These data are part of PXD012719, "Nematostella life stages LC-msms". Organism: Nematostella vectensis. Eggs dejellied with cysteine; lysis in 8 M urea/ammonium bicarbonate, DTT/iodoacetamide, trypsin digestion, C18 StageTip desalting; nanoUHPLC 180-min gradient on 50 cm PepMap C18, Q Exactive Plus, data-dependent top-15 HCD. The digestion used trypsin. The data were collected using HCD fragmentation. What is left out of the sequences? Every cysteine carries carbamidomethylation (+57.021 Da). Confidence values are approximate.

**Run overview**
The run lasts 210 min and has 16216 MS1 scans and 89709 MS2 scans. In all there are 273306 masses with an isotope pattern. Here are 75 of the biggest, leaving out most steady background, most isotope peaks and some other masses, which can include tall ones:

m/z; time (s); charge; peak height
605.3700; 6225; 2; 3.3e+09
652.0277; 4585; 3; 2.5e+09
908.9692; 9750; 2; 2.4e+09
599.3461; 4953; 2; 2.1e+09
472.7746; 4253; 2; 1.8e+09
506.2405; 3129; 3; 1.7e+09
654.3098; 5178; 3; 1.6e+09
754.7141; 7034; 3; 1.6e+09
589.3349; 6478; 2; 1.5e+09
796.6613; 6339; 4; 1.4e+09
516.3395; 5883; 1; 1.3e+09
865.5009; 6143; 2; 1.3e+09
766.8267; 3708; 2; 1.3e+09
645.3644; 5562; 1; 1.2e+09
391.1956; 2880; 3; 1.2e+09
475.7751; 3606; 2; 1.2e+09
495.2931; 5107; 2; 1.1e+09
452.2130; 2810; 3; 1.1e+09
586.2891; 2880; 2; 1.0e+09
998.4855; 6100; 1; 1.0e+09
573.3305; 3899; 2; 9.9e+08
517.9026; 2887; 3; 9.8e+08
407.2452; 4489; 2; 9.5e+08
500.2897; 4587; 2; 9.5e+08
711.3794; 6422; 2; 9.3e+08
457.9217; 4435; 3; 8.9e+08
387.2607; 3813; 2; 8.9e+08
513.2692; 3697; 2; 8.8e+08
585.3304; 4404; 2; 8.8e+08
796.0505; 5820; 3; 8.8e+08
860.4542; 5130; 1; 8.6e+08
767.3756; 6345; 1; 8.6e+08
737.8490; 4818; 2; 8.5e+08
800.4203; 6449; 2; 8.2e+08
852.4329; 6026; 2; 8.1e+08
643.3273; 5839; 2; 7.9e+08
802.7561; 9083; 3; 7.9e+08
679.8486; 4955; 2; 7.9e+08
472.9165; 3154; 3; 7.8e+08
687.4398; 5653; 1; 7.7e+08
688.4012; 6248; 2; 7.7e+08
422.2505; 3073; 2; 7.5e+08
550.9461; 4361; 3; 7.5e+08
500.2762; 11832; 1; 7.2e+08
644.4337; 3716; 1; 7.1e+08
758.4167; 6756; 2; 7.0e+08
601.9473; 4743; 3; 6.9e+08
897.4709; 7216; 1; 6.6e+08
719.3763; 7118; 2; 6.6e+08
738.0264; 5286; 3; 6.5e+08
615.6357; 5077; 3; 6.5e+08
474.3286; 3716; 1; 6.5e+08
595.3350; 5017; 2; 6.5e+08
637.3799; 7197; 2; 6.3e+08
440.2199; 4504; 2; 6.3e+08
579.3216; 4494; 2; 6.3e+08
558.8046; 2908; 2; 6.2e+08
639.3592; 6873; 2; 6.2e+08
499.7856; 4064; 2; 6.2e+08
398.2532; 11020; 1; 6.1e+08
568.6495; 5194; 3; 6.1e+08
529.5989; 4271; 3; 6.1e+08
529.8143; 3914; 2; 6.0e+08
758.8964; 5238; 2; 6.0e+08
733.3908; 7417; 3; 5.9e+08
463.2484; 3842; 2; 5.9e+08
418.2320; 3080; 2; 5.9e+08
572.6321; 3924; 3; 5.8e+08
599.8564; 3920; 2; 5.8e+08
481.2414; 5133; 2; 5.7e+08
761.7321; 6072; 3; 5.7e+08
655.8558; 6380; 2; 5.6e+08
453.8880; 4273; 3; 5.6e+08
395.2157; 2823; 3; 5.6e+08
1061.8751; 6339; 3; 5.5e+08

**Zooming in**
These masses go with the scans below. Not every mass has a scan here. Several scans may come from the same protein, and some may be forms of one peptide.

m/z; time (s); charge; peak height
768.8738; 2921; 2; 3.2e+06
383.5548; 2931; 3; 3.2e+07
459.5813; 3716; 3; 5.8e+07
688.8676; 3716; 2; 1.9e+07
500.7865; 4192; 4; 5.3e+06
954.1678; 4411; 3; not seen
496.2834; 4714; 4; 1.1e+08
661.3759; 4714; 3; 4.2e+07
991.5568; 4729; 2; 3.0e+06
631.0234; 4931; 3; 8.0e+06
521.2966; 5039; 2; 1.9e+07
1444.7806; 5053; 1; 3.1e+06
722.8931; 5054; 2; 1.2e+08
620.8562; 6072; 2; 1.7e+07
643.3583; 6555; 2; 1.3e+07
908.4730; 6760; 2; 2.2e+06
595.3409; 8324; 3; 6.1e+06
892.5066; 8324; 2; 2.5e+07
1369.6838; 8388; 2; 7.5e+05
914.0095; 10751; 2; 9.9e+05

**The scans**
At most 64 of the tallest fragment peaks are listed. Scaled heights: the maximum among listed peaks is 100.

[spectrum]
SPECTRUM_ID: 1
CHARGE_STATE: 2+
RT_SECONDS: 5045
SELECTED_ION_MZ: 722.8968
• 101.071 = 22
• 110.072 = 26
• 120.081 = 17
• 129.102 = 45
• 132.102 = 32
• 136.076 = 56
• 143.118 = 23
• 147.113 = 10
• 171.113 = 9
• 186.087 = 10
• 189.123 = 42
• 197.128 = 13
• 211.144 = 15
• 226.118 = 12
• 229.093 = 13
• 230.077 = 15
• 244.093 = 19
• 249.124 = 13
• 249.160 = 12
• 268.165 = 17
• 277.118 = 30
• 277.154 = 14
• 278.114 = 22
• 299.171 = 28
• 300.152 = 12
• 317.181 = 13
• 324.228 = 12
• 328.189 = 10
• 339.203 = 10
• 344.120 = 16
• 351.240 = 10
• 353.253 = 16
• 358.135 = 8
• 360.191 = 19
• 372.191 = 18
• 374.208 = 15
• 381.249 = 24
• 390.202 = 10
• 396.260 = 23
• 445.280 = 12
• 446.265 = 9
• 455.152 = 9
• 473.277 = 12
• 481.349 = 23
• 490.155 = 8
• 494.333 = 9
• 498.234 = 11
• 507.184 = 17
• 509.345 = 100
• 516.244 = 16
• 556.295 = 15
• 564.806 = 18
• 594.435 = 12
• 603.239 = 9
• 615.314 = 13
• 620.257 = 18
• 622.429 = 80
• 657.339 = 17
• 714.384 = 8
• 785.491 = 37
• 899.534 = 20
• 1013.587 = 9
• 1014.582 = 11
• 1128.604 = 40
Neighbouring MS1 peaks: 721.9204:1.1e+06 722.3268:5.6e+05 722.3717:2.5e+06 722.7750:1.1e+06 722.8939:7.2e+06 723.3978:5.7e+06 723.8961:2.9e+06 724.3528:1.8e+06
Interpreted peaks:
132.10 → y1 +L
189.12 → y2 +G
317.18 → y3 +Q
396.26 → b4
509.35 → b5 +I
622.43 → b6 +I
785.49 → b7 +Y
899.53 → b8 +N
1013.59 → b9 +N
1128.60 → b10 +D
564.81 → b10^2
171.11 → y2-H2O
299.17 → y3-H2O
300.15 → y3-NH3
556.30 → b10-NH3^2
481.35 → a5
594.44 → a6
714.38 → prec-NH3^2
186.09 → QG internal
211.14 → PL internal
229.09 → NN internal
230.08 → ND internal
244.09 → DQ internal
249.16 → IY-CO internal
268.17 → GPL internal
277.15 → IY internal
278.11 → YN internal
324.23 → PLI internal
344.12 → NND internal
358.14 → NDQ internal
381.25 → GPLI internal
507.18 → YNND internal
101.07 → immonium Q
136.08 → immonium Y
1014.58 → b9 iso1
Call: KGPLIIYNNDQGL
Confidence: 99%
Not ruled out: none close
Source protein: Large ribosomal subunit protein uL4 C-terminal domain-containing protein (NEMVEDRAFT_v1g237610, A7SZ61)

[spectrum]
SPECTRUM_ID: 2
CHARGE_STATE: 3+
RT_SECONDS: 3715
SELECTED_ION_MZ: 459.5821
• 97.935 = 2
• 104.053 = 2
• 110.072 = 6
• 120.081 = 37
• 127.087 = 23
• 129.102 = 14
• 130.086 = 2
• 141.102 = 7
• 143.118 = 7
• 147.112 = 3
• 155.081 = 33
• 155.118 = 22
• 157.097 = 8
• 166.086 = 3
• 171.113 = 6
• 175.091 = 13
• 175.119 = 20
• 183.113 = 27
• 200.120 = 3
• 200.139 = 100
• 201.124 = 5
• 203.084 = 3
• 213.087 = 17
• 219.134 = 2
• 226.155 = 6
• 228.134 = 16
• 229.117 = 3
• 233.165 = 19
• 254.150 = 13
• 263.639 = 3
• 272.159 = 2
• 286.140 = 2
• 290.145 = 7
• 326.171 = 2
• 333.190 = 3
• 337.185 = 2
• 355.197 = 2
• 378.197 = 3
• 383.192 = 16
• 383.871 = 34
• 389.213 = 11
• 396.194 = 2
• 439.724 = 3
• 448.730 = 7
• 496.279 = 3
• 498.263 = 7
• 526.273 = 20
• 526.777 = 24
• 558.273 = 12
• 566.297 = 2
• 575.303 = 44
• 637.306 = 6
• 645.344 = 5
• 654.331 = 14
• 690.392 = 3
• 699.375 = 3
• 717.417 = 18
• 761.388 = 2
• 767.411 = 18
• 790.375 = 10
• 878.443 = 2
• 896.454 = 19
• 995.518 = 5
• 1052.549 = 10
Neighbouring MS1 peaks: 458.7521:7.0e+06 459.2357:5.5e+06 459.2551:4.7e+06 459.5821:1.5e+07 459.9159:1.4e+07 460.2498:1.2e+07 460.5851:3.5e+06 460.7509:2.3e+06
Interpreted peaks:
175.12 → y1 +R
290.15 → y2 +D
389.21 → y3 +V
526.27 → y4 +H
263.64 → y4^2
654.33 → y5 +Q
767.41 → y6 +L
896.45 → y7 +E
448.73 → y7^2
995.52 → y8 +V
498.26 → y8^2
1052.55 → y9 +G
526.78 → y9^2
575.30 → y10^2 +P
383.87 → y10^3
228.13 → b2 +NL
637.31 → y5-NH3
878.44 → y7-H2O
439.72 → y7-H2O^2
566.30 → y10-H2O^2
200.14 → a2
127.09 → PG-CO internal
129.10 → GV-CO internal
155.08 → PG internal
157.10 → GV internal
201.12 → VE-CO internal
229.12 → VE internal
254.15 → PGV internal
286.14 → GVE internal
383.19 → PGVE internal
496.28 → PGVEL internal
110.07 → immonium H
Call: NLPGVELQHVDR
Confidence: 99%
Not ruled out: none close
Source protein: Large ribosomal subunit protein uL4 C-terminal domain-containing protein (NEMVEDRAFT_v1g237610, A7SZ61)

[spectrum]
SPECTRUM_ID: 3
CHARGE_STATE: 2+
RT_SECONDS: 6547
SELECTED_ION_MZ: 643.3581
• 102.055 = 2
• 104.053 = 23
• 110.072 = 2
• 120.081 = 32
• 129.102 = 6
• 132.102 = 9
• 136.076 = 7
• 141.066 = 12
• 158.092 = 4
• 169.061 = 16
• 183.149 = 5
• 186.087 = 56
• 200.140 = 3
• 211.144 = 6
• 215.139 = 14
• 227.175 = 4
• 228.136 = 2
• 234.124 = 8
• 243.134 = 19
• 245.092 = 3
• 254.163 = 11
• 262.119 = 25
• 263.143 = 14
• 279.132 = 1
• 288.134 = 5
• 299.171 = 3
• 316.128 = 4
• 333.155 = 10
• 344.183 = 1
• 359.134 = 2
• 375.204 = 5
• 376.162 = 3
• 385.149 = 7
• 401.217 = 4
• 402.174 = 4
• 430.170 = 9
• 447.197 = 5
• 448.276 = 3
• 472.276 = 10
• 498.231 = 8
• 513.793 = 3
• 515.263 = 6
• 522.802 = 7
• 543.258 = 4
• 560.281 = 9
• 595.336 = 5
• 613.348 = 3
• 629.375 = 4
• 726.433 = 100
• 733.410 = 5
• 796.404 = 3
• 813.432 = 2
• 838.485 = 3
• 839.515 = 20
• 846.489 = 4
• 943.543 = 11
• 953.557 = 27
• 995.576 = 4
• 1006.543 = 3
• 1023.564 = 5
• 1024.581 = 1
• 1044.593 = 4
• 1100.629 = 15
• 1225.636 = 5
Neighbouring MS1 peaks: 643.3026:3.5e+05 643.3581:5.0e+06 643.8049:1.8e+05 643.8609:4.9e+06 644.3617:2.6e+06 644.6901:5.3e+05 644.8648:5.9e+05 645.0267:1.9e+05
Interpreted peaks:
132.10 → y1 +L
263.14 → y2 +M
629.38 → y5 +RPI
726.43 → y6 +P
839.52 → y7 +L
953.56 → y8 +N
1100.63 → y9 +F
186.09 → b2 +AN
333.16 → b3 +F
447.20 → b4 +N
560.28 → b5 +L
813.43 → b7 +PR
1023.56 → b9 +PI
169.06 → b2-NH3
316.13 → b3-NH3
430.17 → b4-NH3
543.26 → b5-NH3
796.40 → b7-NH3
1006.54 → b9-NH3
158.09 → a2
995.58 → a9
183.15 → LP-CO internal
200.14 → NL-CO internal
211.14 → LP internal
228.14 → NL internal
234.12 → NF-CO internal
254.16 → PR internal
262.12 → NF internal
375.20 → FNL internal
376.16 → NFN internal
595.34 → PRPIM internal
104.05 → immonium M
120.08 → immonium F
Call: ANFNLPRPIML
Confidence: 99%
Not ruled out: none close
Source protein: Large ribosomal subunit protein uL4 C-terminal domain-containing protein (NEMVEDRAFT_v1g237610, A7SZ61)

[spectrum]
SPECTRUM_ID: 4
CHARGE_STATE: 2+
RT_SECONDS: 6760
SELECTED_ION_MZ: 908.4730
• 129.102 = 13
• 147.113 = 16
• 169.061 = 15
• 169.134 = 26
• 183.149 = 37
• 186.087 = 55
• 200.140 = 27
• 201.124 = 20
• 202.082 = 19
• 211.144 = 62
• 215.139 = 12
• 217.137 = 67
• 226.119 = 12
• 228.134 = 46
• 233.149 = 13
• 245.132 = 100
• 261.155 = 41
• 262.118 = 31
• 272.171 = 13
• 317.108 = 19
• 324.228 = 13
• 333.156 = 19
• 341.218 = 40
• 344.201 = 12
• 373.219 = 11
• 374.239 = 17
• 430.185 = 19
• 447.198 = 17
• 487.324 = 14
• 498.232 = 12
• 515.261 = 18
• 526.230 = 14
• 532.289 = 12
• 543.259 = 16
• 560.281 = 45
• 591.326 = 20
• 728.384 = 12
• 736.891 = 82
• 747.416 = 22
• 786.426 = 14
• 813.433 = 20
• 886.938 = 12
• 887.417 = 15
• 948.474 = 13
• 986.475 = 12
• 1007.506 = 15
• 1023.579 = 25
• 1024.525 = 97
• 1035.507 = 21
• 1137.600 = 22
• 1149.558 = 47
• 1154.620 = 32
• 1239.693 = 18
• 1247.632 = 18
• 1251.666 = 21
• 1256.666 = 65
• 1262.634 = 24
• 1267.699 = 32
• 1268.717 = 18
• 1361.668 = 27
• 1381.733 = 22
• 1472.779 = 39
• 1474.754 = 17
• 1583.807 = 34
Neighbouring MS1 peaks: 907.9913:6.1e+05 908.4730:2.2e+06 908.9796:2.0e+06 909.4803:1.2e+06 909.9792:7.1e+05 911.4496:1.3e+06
Relative to scan 3, this peptide measures about 530.23 Da heavier. The peaks in common include scan 3's b2, b3, b4, b5, b7 and b9. Shifted by that mass: that scan's y6 to 1256.67 (y11 here).
Interpreted peaks:
233.15 → y2 +LT
1256.67 → y11
186.09 → b2 +AN
333.16 → b3 +F
447.20 → b4 +N
560.28 → b5 +L
813.43 → b7 +PR
1023.58 → b9 +PI
1154.62 → b10 +M
1267.70 → b11 +L
1381.73 → b12 +N
1583.81 → b14 +SD
215.14 → y2-H2O
986.48 → y9-NH3
169.06 → b2-NH3
543.26 → b5-NH3
1137.60 → b10-NH3
532.29 → a5
317.11 → NSD internal
Call: ANFNLPRPIMLNSDLT
Confidence: 99%
Not ruled out: none close
Source protein: Large ribosomal subunit protein uL4 C-terminal domain-containing protein (NEMVEDRAFT_v1g237610, A7SZ61)

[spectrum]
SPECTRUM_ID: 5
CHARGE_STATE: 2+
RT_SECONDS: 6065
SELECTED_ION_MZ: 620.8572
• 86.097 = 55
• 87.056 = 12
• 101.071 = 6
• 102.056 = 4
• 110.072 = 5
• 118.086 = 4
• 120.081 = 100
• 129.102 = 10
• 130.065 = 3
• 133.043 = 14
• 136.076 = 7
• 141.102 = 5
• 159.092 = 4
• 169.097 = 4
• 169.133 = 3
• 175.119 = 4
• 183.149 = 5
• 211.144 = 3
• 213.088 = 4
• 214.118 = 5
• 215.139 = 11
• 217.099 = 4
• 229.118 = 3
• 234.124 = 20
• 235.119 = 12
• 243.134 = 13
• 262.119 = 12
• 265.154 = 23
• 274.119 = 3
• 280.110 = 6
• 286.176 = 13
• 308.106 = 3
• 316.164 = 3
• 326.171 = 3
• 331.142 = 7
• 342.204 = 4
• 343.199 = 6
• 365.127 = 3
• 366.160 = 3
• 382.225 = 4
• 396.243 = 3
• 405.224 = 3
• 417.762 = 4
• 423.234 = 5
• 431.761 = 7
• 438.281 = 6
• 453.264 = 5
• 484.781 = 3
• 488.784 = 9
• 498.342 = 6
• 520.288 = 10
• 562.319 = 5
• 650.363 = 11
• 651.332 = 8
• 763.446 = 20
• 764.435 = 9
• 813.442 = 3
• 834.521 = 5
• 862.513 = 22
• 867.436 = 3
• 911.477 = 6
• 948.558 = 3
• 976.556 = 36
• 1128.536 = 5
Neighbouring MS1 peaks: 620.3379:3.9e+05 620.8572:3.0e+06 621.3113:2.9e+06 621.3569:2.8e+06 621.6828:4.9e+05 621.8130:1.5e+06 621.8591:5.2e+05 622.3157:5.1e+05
Interpreted peaks:
118.09 → y1 +V
265.15 → y2 +F
169.10 → b2 +AP
438.28 → b4 +IR
650.36 → b6 +PD
763.45 → b7 +L
382.23 → b7^2
862.51 → b8 +V
431.76 → b8^2
976.56 → b9 +N
488.78 → b9^2
562.32 → b10^2 +F
141.10 → a2
834.52 → a8
948.56 → a9
183.15 → PI-CO internal
211.14 → PI internal
213.09 → PD internal
214.12 → VN internal
229.12 → DL internal
234.12 → NF-CO internal
262.12 → NF internal
326.17 → PDL internal
86.10 → immonium L/I
87.06 → immonium N
120.08 → immonium F
Call: APIRPDLVNFV
Confidence: 99%
Not ruled out: none close
Source protein: Large ribosomal subunit protein uL4 C-terminal domain-containing protein (NEMVEDRAFT_v1g237610, A7SZ61)

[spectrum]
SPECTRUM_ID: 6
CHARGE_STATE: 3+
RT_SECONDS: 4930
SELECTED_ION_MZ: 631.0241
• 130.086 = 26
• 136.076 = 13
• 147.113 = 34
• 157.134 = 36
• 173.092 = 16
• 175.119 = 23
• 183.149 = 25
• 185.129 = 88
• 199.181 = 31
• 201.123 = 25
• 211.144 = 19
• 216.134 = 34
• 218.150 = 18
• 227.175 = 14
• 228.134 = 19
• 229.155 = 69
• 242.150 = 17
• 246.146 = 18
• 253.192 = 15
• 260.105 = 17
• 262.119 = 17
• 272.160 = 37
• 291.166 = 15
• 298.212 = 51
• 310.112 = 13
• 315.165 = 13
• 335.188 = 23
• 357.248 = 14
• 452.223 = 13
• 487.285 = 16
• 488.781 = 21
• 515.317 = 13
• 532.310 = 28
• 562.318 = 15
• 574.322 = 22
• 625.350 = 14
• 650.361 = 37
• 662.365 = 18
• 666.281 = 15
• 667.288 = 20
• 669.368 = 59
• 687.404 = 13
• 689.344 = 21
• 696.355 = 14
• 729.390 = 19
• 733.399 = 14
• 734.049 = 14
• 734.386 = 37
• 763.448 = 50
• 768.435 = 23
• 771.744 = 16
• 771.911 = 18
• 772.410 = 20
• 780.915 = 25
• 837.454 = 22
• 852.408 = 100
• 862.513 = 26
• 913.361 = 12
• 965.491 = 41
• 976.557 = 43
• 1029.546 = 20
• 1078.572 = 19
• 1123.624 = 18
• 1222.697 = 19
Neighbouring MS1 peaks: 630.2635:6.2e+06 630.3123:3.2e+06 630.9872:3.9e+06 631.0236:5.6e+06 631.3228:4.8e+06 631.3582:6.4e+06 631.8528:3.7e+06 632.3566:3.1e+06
Against scan 5, the neutral mass is about 650.35 Da heavier. Recurring here: that scan's b6, b7, b8, b9, b9^2 and b10^2. Moved by the same mass: that scan's y1 to 768.44 (y7 here).
Interpreted peaks:
147.11 → y1 +K
218.15 → y2 +A
532.31 → y5 +SNI
669.37 → y6 +H
335.19 → y6^2
768.44 → y7 +V
1029.55 → y9 +NF
650.36 → b6
763.45 → b7 +L
862.51 → b8 +V
976.56 → b9 +N
488.78 → b9^2
1123.62 → b10 +F
562.32 → b10^2
1222.70 → b11 +V
780.92 → b14^2 +HSN
837.45 → b15^2 +I
130.09 → y1-NH3
201.12 → y2-NH3
771.91 → b14-H2O^2
772.41 → b14-NH3^2
625.35 → prec-NH3^3
315.17 → SNI internal
452.22 → HSNI internal
Call: APIRPDLVNFVHSNIAK
Confidence: 99%
Not ruled out: none close
Source protein: Large ribosomal subunit protein uL4 C-terminal domain-containing protein (NEMVEDRAFT_v1g237610, A7SZ61)

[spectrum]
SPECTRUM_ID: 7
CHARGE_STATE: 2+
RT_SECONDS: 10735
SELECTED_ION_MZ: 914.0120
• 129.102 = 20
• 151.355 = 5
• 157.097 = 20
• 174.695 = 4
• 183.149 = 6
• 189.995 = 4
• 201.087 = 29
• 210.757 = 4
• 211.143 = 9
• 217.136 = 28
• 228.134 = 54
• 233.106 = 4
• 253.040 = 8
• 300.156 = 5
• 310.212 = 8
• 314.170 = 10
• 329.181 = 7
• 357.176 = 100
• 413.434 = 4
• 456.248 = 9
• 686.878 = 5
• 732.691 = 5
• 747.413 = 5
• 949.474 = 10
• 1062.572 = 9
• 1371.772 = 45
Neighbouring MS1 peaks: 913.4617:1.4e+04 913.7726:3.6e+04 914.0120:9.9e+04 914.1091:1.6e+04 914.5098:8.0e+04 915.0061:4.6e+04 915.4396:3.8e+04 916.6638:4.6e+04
Interpreted peaks:
747.41 → y7
949.47 → y9 +SD
1062.57 → y10 +I
1371.77 → y13 +PLV
157.10 → b1 +(+43.01)-I
228.13 → b2 +A
357.18 → b3 +E
456.25 → b4 +V
129.10 → a1
329.18 → a3
183.15 → PL-CO internal
201.09 → AE internal
211.14 → PL internal
300.16 → AEV internal
310.21 → VPL internal
314.17 → AIE internal
Call: (+43.01)-IAEVPLVISDAIESVTK
Confidence: 40%
Not ruled out: none close
Source protein: Large ribosomal subunit protein uL4 C-terminal domain-containing protein (NEMVEDRAFT_v1g237610, A7SZ61), if the peptide is right

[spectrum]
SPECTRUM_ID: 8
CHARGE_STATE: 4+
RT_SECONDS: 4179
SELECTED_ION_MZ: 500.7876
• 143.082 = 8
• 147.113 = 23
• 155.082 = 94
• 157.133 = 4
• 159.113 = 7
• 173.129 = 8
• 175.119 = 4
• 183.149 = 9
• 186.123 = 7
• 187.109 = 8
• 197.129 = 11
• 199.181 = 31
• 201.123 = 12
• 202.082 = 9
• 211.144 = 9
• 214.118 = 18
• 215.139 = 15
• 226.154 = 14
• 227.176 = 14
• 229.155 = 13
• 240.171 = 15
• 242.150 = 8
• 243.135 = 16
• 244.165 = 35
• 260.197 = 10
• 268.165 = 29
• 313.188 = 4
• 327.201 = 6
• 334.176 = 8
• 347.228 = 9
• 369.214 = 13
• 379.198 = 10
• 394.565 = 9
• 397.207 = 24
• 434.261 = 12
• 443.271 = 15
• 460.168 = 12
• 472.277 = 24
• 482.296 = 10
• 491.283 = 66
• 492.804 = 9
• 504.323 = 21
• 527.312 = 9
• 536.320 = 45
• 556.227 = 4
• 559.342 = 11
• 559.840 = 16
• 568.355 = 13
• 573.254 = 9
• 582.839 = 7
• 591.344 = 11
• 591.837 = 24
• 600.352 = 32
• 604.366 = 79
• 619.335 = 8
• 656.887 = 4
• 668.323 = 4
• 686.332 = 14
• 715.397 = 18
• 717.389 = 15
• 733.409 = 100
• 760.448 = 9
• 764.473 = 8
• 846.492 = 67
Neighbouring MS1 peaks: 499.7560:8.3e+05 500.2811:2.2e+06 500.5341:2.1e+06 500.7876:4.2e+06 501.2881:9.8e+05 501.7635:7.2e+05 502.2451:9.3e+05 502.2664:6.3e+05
Interpreted peaks:
147.11 → y1 +K
244.17 → y2 +P
443.27 → y7^2
492.80 → y8^2 +V
536.32 → y9^2 +S
600.35 → y10^2 +Q
656.89 → y11^2 +I
227.18 → b2 +LI
686.33 → b6
226.15 → y2-H2O
504.32 → y9-CH4SO^2
527.31 → y9-H2O^2
591.34 → y10-H2O^2
591.84 → y10-NH3^2
668.32 → b6-H2O
199.18 → a2
460.17 → NSEE internal
Call: LINSEEIQSVIRPM(+15.99)KPK via the M+2 peak
Confidence: 80%
Not ruled out: LINSEEIQSVIRP(+15.99)MKPK via the M+2 peak - 10%
Source protein: Large ribosomal subunit protein uL4 C-terminal domain-containing protein (NEMVEDRAFT_v1g237610, A7SZ61)

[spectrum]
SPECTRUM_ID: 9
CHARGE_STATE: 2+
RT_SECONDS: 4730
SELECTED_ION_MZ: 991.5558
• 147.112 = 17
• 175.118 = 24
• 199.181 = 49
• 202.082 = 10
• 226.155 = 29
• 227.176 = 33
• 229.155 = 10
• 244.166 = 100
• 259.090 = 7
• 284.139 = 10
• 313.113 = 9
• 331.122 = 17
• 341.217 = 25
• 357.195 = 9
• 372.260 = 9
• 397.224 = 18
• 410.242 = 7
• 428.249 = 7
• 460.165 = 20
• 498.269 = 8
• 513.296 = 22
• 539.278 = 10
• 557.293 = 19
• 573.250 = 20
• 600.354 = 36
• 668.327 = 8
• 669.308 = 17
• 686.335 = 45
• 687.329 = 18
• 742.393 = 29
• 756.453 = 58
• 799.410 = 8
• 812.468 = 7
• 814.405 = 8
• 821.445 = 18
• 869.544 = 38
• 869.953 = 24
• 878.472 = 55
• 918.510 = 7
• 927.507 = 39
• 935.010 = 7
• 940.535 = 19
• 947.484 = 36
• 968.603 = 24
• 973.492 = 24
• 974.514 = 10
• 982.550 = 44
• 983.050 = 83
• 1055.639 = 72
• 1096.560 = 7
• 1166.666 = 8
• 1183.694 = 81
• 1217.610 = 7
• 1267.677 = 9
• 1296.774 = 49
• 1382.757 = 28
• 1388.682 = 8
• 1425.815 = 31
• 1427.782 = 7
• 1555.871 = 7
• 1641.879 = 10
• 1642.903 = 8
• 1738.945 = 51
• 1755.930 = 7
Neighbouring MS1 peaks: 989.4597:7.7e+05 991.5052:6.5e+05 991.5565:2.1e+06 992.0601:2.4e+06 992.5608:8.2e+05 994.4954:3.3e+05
Interpreted peaks:
147.11 → y1 +K
244.17 → y2 +P
372.26 → y3 +K
600.35 → y5 +PM
756.45 → y6 +R
869.54 → y7 +I
968.60 → y8 +V
1055.64 → y9 +S
1183.69 → y10 +Q
1296.77 → y11 +I
1425.82 → y12 +E
1641.88 → y14 +SE
821.45 → y14^2
1755.93 → y15 +N
878.47 → y15^2
935.01 → y16^2 +I
227.18 → b2 +LI
341.22 → b3 +N
428.25 → b4 +S
557.29 → b5 +E
686.34 → b6 +E
799.41 → b7 +I
1382.76 → b12
1738.95 → b15 +PMK
918.51 → b16^2 +P
226.16 → y2-H2O
1166.67 → y10-NH3
869.95 → y15-NH3^2
410.24 → b4-H2O
539.28 → b5-H2O
668.33 → b6-H2O
669.31 → b6-NH3
1096.56 → b10-NH3
199.18 → a2
982.55 → prec-H2O^2
983.05 → prec-NH3^2
202.08 → NS internal
259.09 → EE internal
313.11 → NSE-H2O internal
331.12 → NSE internal
357.20 → PMK internal
460.17 → NSEE internal
513.30 → RPMK internal
Call: LINSEEIQSVIRPMKPK
Confidence: 99%
Not ruled out: none close
Source protein: Large ribosomal subunit protein uL4 C-terminal domain-containing protein (NEMVEDRAFT_v1g237610, A7SZ61)

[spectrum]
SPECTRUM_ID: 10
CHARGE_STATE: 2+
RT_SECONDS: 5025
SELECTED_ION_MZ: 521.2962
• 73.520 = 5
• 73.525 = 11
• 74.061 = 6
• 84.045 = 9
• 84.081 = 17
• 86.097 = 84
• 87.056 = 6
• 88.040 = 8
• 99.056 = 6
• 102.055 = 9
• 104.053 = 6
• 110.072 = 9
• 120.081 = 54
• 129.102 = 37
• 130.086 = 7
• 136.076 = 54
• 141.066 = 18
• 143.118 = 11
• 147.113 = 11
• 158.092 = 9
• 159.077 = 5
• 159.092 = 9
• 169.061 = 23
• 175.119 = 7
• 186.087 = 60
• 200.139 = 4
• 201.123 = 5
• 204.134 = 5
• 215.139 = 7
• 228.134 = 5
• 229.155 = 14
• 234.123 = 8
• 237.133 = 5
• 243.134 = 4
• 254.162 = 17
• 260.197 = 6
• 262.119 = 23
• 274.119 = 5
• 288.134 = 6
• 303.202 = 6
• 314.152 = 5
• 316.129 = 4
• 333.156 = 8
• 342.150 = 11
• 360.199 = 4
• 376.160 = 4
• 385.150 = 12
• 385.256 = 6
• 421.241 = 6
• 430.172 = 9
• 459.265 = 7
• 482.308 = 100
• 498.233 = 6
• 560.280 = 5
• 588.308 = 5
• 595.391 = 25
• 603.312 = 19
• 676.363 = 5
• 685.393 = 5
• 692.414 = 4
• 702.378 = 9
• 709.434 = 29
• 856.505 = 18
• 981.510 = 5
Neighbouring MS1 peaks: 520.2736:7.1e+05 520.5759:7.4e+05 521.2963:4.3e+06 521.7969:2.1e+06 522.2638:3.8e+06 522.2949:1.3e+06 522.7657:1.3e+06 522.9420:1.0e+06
Against scan 3, the neutral mass is about 244.12 Da lighter. Shared peaks include scan 3's b2, b3 and b5. Shifted by that mass: scan 3's y5 to 385.26 (y3 here), y6 to 482.31 (y4 here), y7 to 595.39 (y5 here), y8 to 709.43 (y6 here), y9 to 856.51 (y7 here).
Interpreted peaks:
229.16 → y2 +PI
385.26 → y3 +R
482.31 → y4 +P
595.39 → y5 +L
709.43 → y6 +N
856.51 → y7 +F
186.09 → b2 +AN
333.16 → b3 +F
560.28 → b5 +NL
692.41 → y6-NH3
169.06 → b2-NH3
316.13 → b3-NH3
430.17 → b4-NH3
158.09 → a2
200.14 → NL-CO internal
228.13 → NL internal
234.12 → NF-CO internal
254.16 → PR internal
262.12 → NF internal
376.16 → NFN internal
86.10 → immonium L/I
87.06 → immonium N
120.08 → immonium F
Call: ANFNLPRPI
Confidence: 99%
Not ruled out: none close
Source protein: Large ribosomal subunit protein uL4 C-terminal domain-containing protein (NEMVEDRAFT_v1g237610, A7SZ61)

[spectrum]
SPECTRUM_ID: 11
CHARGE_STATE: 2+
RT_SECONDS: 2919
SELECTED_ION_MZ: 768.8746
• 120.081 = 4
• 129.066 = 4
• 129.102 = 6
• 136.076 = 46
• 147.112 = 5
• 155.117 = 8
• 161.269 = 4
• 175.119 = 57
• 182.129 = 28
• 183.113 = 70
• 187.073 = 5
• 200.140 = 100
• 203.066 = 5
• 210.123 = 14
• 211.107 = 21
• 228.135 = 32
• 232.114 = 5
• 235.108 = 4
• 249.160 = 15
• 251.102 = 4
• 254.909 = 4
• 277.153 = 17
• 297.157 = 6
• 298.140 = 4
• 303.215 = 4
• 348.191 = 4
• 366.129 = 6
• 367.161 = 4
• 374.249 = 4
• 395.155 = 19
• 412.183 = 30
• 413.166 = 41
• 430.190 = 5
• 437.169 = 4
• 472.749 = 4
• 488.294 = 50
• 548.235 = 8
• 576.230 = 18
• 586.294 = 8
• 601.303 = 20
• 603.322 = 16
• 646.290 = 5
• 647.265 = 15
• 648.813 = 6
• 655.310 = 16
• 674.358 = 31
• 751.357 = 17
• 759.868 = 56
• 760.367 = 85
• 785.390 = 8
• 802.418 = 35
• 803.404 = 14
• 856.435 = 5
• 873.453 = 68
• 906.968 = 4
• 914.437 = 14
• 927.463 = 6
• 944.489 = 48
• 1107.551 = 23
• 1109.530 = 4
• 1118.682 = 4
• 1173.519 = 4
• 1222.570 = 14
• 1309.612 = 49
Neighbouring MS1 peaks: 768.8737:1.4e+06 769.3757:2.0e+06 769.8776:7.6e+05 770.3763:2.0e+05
Interpreted peaks: no assignments
Call: unidentified

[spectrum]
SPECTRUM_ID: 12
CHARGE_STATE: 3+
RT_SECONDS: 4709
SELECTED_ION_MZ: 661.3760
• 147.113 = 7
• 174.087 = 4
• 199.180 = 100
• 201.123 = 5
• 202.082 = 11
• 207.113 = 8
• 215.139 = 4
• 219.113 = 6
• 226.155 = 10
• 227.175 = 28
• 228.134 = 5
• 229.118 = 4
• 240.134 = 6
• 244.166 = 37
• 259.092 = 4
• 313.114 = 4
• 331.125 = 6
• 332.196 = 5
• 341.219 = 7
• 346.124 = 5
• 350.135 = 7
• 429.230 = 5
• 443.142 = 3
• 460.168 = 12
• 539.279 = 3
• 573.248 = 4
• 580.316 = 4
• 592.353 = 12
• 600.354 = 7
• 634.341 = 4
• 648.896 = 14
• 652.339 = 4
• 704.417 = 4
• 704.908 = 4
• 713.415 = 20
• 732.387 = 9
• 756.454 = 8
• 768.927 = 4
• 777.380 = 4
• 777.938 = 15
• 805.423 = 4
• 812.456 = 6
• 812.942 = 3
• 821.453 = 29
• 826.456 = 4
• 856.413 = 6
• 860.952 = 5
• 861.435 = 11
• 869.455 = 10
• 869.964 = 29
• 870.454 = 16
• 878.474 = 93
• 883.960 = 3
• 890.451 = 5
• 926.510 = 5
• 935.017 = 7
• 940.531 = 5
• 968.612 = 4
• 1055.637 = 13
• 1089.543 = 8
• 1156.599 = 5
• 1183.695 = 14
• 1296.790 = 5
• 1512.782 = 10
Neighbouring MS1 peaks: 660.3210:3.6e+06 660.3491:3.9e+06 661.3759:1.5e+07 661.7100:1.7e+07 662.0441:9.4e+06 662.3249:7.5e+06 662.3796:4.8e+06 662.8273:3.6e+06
Same neutral mass as scan 9, in a different charge state and at about the same time. Recurring here: that scan's y6, y8, y9, y10, y11, y14^2, y15^2 and y16^2.
Interpreted peaks:
147.11 → y1 +K
244.17 → y2 +P
600.35 → y5 +PMK
756.45 → y6 +R
968.61 → y8 +VI
1055.64 → y9 +S
1183.70 → y10 +Q
592.35 → y10^2
1296.79 → y11 +I
648.90 → y11^2
713.42 → y12^2 +E
777.94 → y13^2 +E
821.45 → y14^2 +S
878.47 → y15^2 +N
935.02 → y16^2 +I
227.18 → b2 +LI
341.22 → b3 +N
226.16 → y2-H2O
704.42 → y12-H2O^2
704.91 → y12-NH3^2
768.93 → y13-H2O^2
812.46 → y14-H2O^2
812.94 → y14-NH3^2
926.51 → y16-NH3^2
539.28 → b5-H2O
199.18 → a2
174.09 → NS-CO internal
202.08 → NS internal
228.13 → IN internal
259.09 → EE internal
313.11 → NSE-H2O internal
331.13 → NSE internal
346.12 → SEE internal
460.17 → NSEE internal
Call: LINSEEIQSVIRPMKPK
Confidence: 99%
Not ruled out: none close
Source protein: Large ribosomal subunit protein uL4 C-terminal domain-containing protein (NEMVEDRAFT_v1g237610, A7SZ61)

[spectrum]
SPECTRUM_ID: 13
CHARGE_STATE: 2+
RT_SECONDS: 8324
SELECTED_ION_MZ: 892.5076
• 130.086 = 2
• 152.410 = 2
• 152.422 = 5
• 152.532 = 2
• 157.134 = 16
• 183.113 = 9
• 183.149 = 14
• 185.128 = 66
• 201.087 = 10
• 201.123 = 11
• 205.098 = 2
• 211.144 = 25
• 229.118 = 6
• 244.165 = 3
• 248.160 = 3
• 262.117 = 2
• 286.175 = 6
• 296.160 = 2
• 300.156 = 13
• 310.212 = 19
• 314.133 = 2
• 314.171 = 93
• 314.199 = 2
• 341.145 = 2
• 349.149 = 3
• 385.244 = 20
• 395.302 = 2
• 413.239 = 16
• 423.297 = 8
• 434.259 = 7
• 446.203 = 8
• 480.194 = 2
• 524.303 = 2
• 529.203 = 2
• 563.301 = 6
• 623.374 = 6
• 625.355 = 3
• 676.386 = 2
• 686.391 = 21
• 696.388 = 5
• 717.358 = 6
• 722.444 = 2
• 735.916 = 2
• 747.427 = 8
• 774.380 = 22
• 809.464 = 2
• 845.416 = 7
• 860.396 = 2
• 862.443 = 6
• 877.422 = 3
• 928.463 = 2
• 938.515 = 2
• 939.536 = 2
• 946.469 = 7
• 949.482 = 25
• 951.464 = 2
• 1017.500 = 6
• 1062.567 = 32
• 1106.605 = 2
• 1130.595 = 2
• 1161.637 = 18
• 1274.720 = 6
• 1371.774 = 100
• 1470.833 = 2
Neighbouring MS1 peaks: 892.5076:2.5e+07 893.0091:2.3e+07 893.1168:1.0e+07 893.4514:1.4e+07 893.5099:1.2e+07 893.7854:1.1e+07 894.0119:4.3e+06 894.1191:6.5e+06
Interpreted peaks:
248.16 → y2 +TK
434.26 → y4 +SV
563.30 → y5 +E
676.39 → y6 +I
747.43 → y7 +A
862.44 → y8 +D
949.48 → y9 +S
1062.57 → y10 +I
1161.64 → y11 +V
1274.72 → y12 +L
1371.77 → y13 +P
686.39 → y13^2
1470.83 → y14 +V
735.92 → y14^2
185.13 → b2 +IA
314.17 → b3 +E
413.24 → b4 +V
623.37 → b6 +PL
722.44 → b7 +V
130.09 → y1-NH3
845.42 → y8-NH3
296.16 → b3-H2O
157.13 → a2
286.18 → a3
385.24 → a4
183.11 → IS-H2O internal
183.15 → PL-CO internal
201.09 → AE internal
201.12 → IS internal
211.14 → PL internal
229.12 → EV internal
300.16 → AEV internal
310.21 → VPL internal
423.30 → PLVI internal
625.36 → PLVISD internal
Call: IAEVPLVISDAIESVTK
Confidence: 99%
Not ruled out: none close
Source protein: Large ribosomal subunit protein uL4 C-terminal domain-containing protein (NEMVEDRAFT_v1g237610, A7SZ61)

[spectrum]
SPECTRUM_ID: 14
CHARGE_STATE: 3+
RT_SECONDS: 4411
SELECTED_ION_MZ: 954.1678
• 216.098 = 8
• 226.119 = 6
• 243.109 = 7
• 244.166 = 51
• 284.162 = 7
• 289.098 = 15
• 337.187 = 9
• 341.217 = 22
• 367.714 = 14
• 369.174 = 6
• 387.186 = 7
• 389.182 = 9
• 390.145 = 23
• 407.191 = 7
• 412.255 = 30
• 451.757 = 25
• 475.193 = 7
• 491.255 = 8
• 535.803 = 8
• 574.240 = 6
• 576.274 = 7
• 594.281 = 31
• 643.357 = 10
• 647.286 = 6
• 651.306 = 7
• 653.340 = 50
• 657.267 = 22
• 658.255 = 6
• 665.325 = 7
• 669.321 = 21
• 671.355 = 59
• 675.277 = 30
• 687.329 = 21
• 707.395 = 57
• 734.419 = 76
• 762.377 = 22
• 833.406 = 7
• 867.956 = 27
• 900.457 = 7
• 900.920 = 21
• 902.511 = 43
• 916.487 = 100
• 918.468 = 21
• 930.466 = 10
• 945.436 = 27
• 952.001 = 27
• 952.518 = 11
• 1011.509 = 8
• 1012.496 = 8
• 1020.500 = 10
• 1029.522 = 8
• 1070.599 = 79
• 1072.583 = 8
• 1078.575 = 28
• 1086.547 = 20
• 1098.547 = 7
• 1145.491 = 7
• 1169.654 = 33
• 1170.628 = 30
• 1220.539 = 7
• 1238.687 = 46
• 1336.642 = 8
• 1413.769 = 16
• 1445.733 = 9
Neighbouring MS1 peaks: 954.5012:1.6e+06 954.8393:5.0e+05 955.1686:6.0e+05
Interpreted peaks:
244.17 → y2 +PK
412.26 → y4 +PA
734.42 → y7 +PPQ
367.71 → y7^2
902.51 → y9 +PA
451.76 → y9^2
1070.60 → y11 +PA
535.80 → y11^2
1238.69 → y13 +PA
867.96 → y18^2
916.49 → y19^2 +P
952.00 → y20^2 +A
1078.58 → y23^2 +PGV
1029.52 → b11
574.24 → b6-H2O
687.33 → b7-H2O
1011.51 → b11-H2O
1012.50 → b11-NH3
216.10 → SQ internal
226.12 → QP internal
337.19 → PAPA internal
369.17 → PPSS internal
Call: TTSQSSIPGVAPPPSSQPAPAPAPPQPAPK
Confidence: 90%
Not ruled out: none close
Source protein: Uncharacterized protein (NEMVEDRAFT_v1g201982, A7RTN0)

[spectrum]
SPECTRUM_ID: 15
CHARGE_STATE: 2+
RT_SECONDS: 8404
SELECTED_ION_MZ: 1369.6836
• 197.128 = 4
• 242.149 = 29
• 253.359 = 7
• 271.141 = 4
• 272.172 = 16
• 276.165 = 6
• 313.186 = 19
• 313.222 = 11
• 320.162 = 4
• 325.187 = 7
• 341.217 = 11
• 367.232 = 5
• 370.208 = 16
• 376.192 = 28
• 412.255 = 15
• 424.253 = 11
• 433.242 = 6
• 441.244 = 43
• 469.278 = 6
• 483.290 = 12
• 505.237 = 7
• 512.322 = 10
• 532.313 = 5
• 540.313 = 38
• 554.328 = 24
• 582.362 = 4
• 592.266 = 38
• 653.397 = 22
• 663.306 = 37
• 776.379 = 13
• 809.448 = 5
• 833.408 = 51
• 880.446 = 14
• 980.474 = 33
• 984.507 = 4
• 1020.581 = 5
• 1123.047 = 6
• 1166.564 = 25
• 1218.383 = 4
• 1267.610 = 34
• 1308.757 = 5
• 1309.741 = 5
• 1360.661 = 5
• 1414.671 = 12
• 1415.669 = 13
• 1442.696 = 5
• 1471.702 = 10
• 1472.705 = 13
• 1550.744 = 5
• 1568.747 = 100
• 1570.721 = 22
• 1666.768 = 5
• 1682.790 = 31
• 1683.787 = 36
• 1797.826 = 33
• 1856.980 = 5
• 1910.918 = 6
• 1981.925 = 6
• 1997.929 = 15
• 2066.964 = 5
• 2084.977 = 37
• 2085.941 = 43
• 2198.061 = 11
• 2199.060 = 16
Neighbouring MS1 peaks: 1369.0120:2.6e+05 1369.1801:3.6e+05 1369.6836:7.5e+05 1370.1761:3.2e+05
Interpreted peaks:
376.19 → y4
505.24 → y5 +E
592.27 → y6 +S
663.31 → y7 +A
776.38 → y8 +L
833.41 → y9 +G
980.47 → y10 +F
1166.56 → y11 +W
1267.61 → y12 +T
1414.67 → y13 +F
1471.70 → y14 +G
1568.75 → y15 +P
1682.79 → y16 +N
1797.83 → y17 +D
1910.92 → y18 +L
1997.93 → y19 +S
2084.98 → y20 +S
2198.06 → y21 +I
242.15 → b3 +VAA
341.22 → b4 +V
412.26 → b5 +A
469.28 → b6 +G
540.31 → b7 +A
653.40 → b8 +I
1550.74 → y15-H2O
2066.96 → y20-H2O
809.45 → b10-H2O
313.22 → a4
512.32 → a7
1360.66 → prec-NH3^2
313.19 → AAVA internal
1415.67 → y13 iso1
1472.71 → y14 iso1
1683.79 → y16 iso1
2199.06 → y21 iso1
Call: VAAVAGAISSLDNPGFTWFGLASEGGSR via the M+1 peak
Confidence: 99%
Not ruled out: none close
Source protein: Uncharacterized protein (NEMVEDRAFT_v1g242539, A7S387)

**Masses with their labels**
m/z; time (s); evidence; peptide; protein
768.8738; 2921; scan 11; unassigned; -
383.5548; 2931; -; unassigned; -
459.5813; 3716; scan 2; NLPGVELQHVDR; Large ribosomal subunit protein uL4 C-terminal domain-containing protein (A7SZ61)
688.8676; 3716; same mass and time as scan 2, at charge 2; NLPGVELQHVDR; Large ribosomal subunit protein uL4 C-terminal domain-containing protein (A7SZ61)
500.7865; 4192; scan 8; LINSEEIQSVIRPM(+15.99)KPK via the M+2 peak (site uncertain); Large ribosomal subunit protein uL4 C-terminal domain-containing protein (A7SZ61)
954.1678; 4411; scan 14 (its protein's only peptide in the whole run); TTSQSSIPGVAPPPSSQPAPAPAPPQPAPK; Uncharacterized protein (A7RTN0) (rests on one peptide)
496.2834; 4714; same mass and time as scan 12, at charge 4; LINSEEIQSVIRPMKPK; Large ribosomal subunit protein uL4 C-terminal domain-containing protein (A7SZ61)
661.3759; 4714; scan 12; LINSEEIQSVIRPMKPK; Large ribosomal subunit protein uL4 C-terminal domain-containing protein (A7SZ61)
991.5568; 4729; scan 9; LINSEEIQSVIRPMKPK; Large ribosomal subunit protein uL4 C-terminal domain-containing protein (A7SZ61)
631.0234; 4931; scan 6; APIRPDLVNFVHSNIAK; Large ribosomal subunit protein uL4 C-terminal domain-containing protein (A7SZ61)
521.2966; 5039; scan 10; ANFNLPRPI; Large ribosomal subunit protein uL4 C-terminal domain-containing protein (A7SZ61)
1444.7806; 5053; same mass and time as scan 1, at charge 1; KGPLIIYNNDQGL; Large ribosomal subunit protein uL4 C-terminal domain-containing protein (A7SZ61)
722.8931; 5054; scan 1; KGPLIIYNNDQGL; Large ribosomal subunit protein uL4 C-terminal domain-containing protein (A7SZ61)
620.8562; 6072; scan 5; APIRPDLVNFV; Large ribosomal subunit protein uL4 C-terminal domain-containing protein (A7SZ61)
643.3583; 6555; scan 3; ANFNLPRPIML; Large ribosomal subunit protein uL4 C-terminal domain-containing protein (A7SZ61)
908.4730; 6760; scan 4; ANFNLPRPIMLNSDLT; Large ribosomal subunit protein uL4 C-terminal domain-containing protein (A7SZ61)
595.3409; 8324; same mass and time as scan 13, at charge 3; IAEVPLVISDAIESVTK; Large ribosomal subunit protein uL4 C-terminal domain-containing protein (A7SZ61)
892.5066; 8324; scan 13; IAEVPLVISDAIESVTK; Large ribosomal subunit protein uL4 C-terminal domain-containing protein (A7SZ61)
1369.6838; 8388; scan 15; VAAVAGAISSLDNPGFTWFGLASEGGSR via the M+1 peak; Uncharacterized protein (A7S387)
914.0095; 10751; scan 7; (+43.01)-IAEVPLVISDAIESVTK (only a guess); Large ribosomal subunit protein uL4 C-terminal domain-containing protein (A7SZ61), if the peptide is right

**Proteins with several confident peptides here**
- Scans 1, 2, 3, 4, 5, 6, 8, 9, 10, 12 and 13: 9 peptides of Large ribosomal subunit protein uL4 C-terminal domain-containing protein (NEMVEDRAFT_v1g237610, A7SZ61). These scans cover residues 28-44, 145-161, 203-215, 221-232, 273-288 and 290-306 of its 358 residues. Scan 7 may belong here too.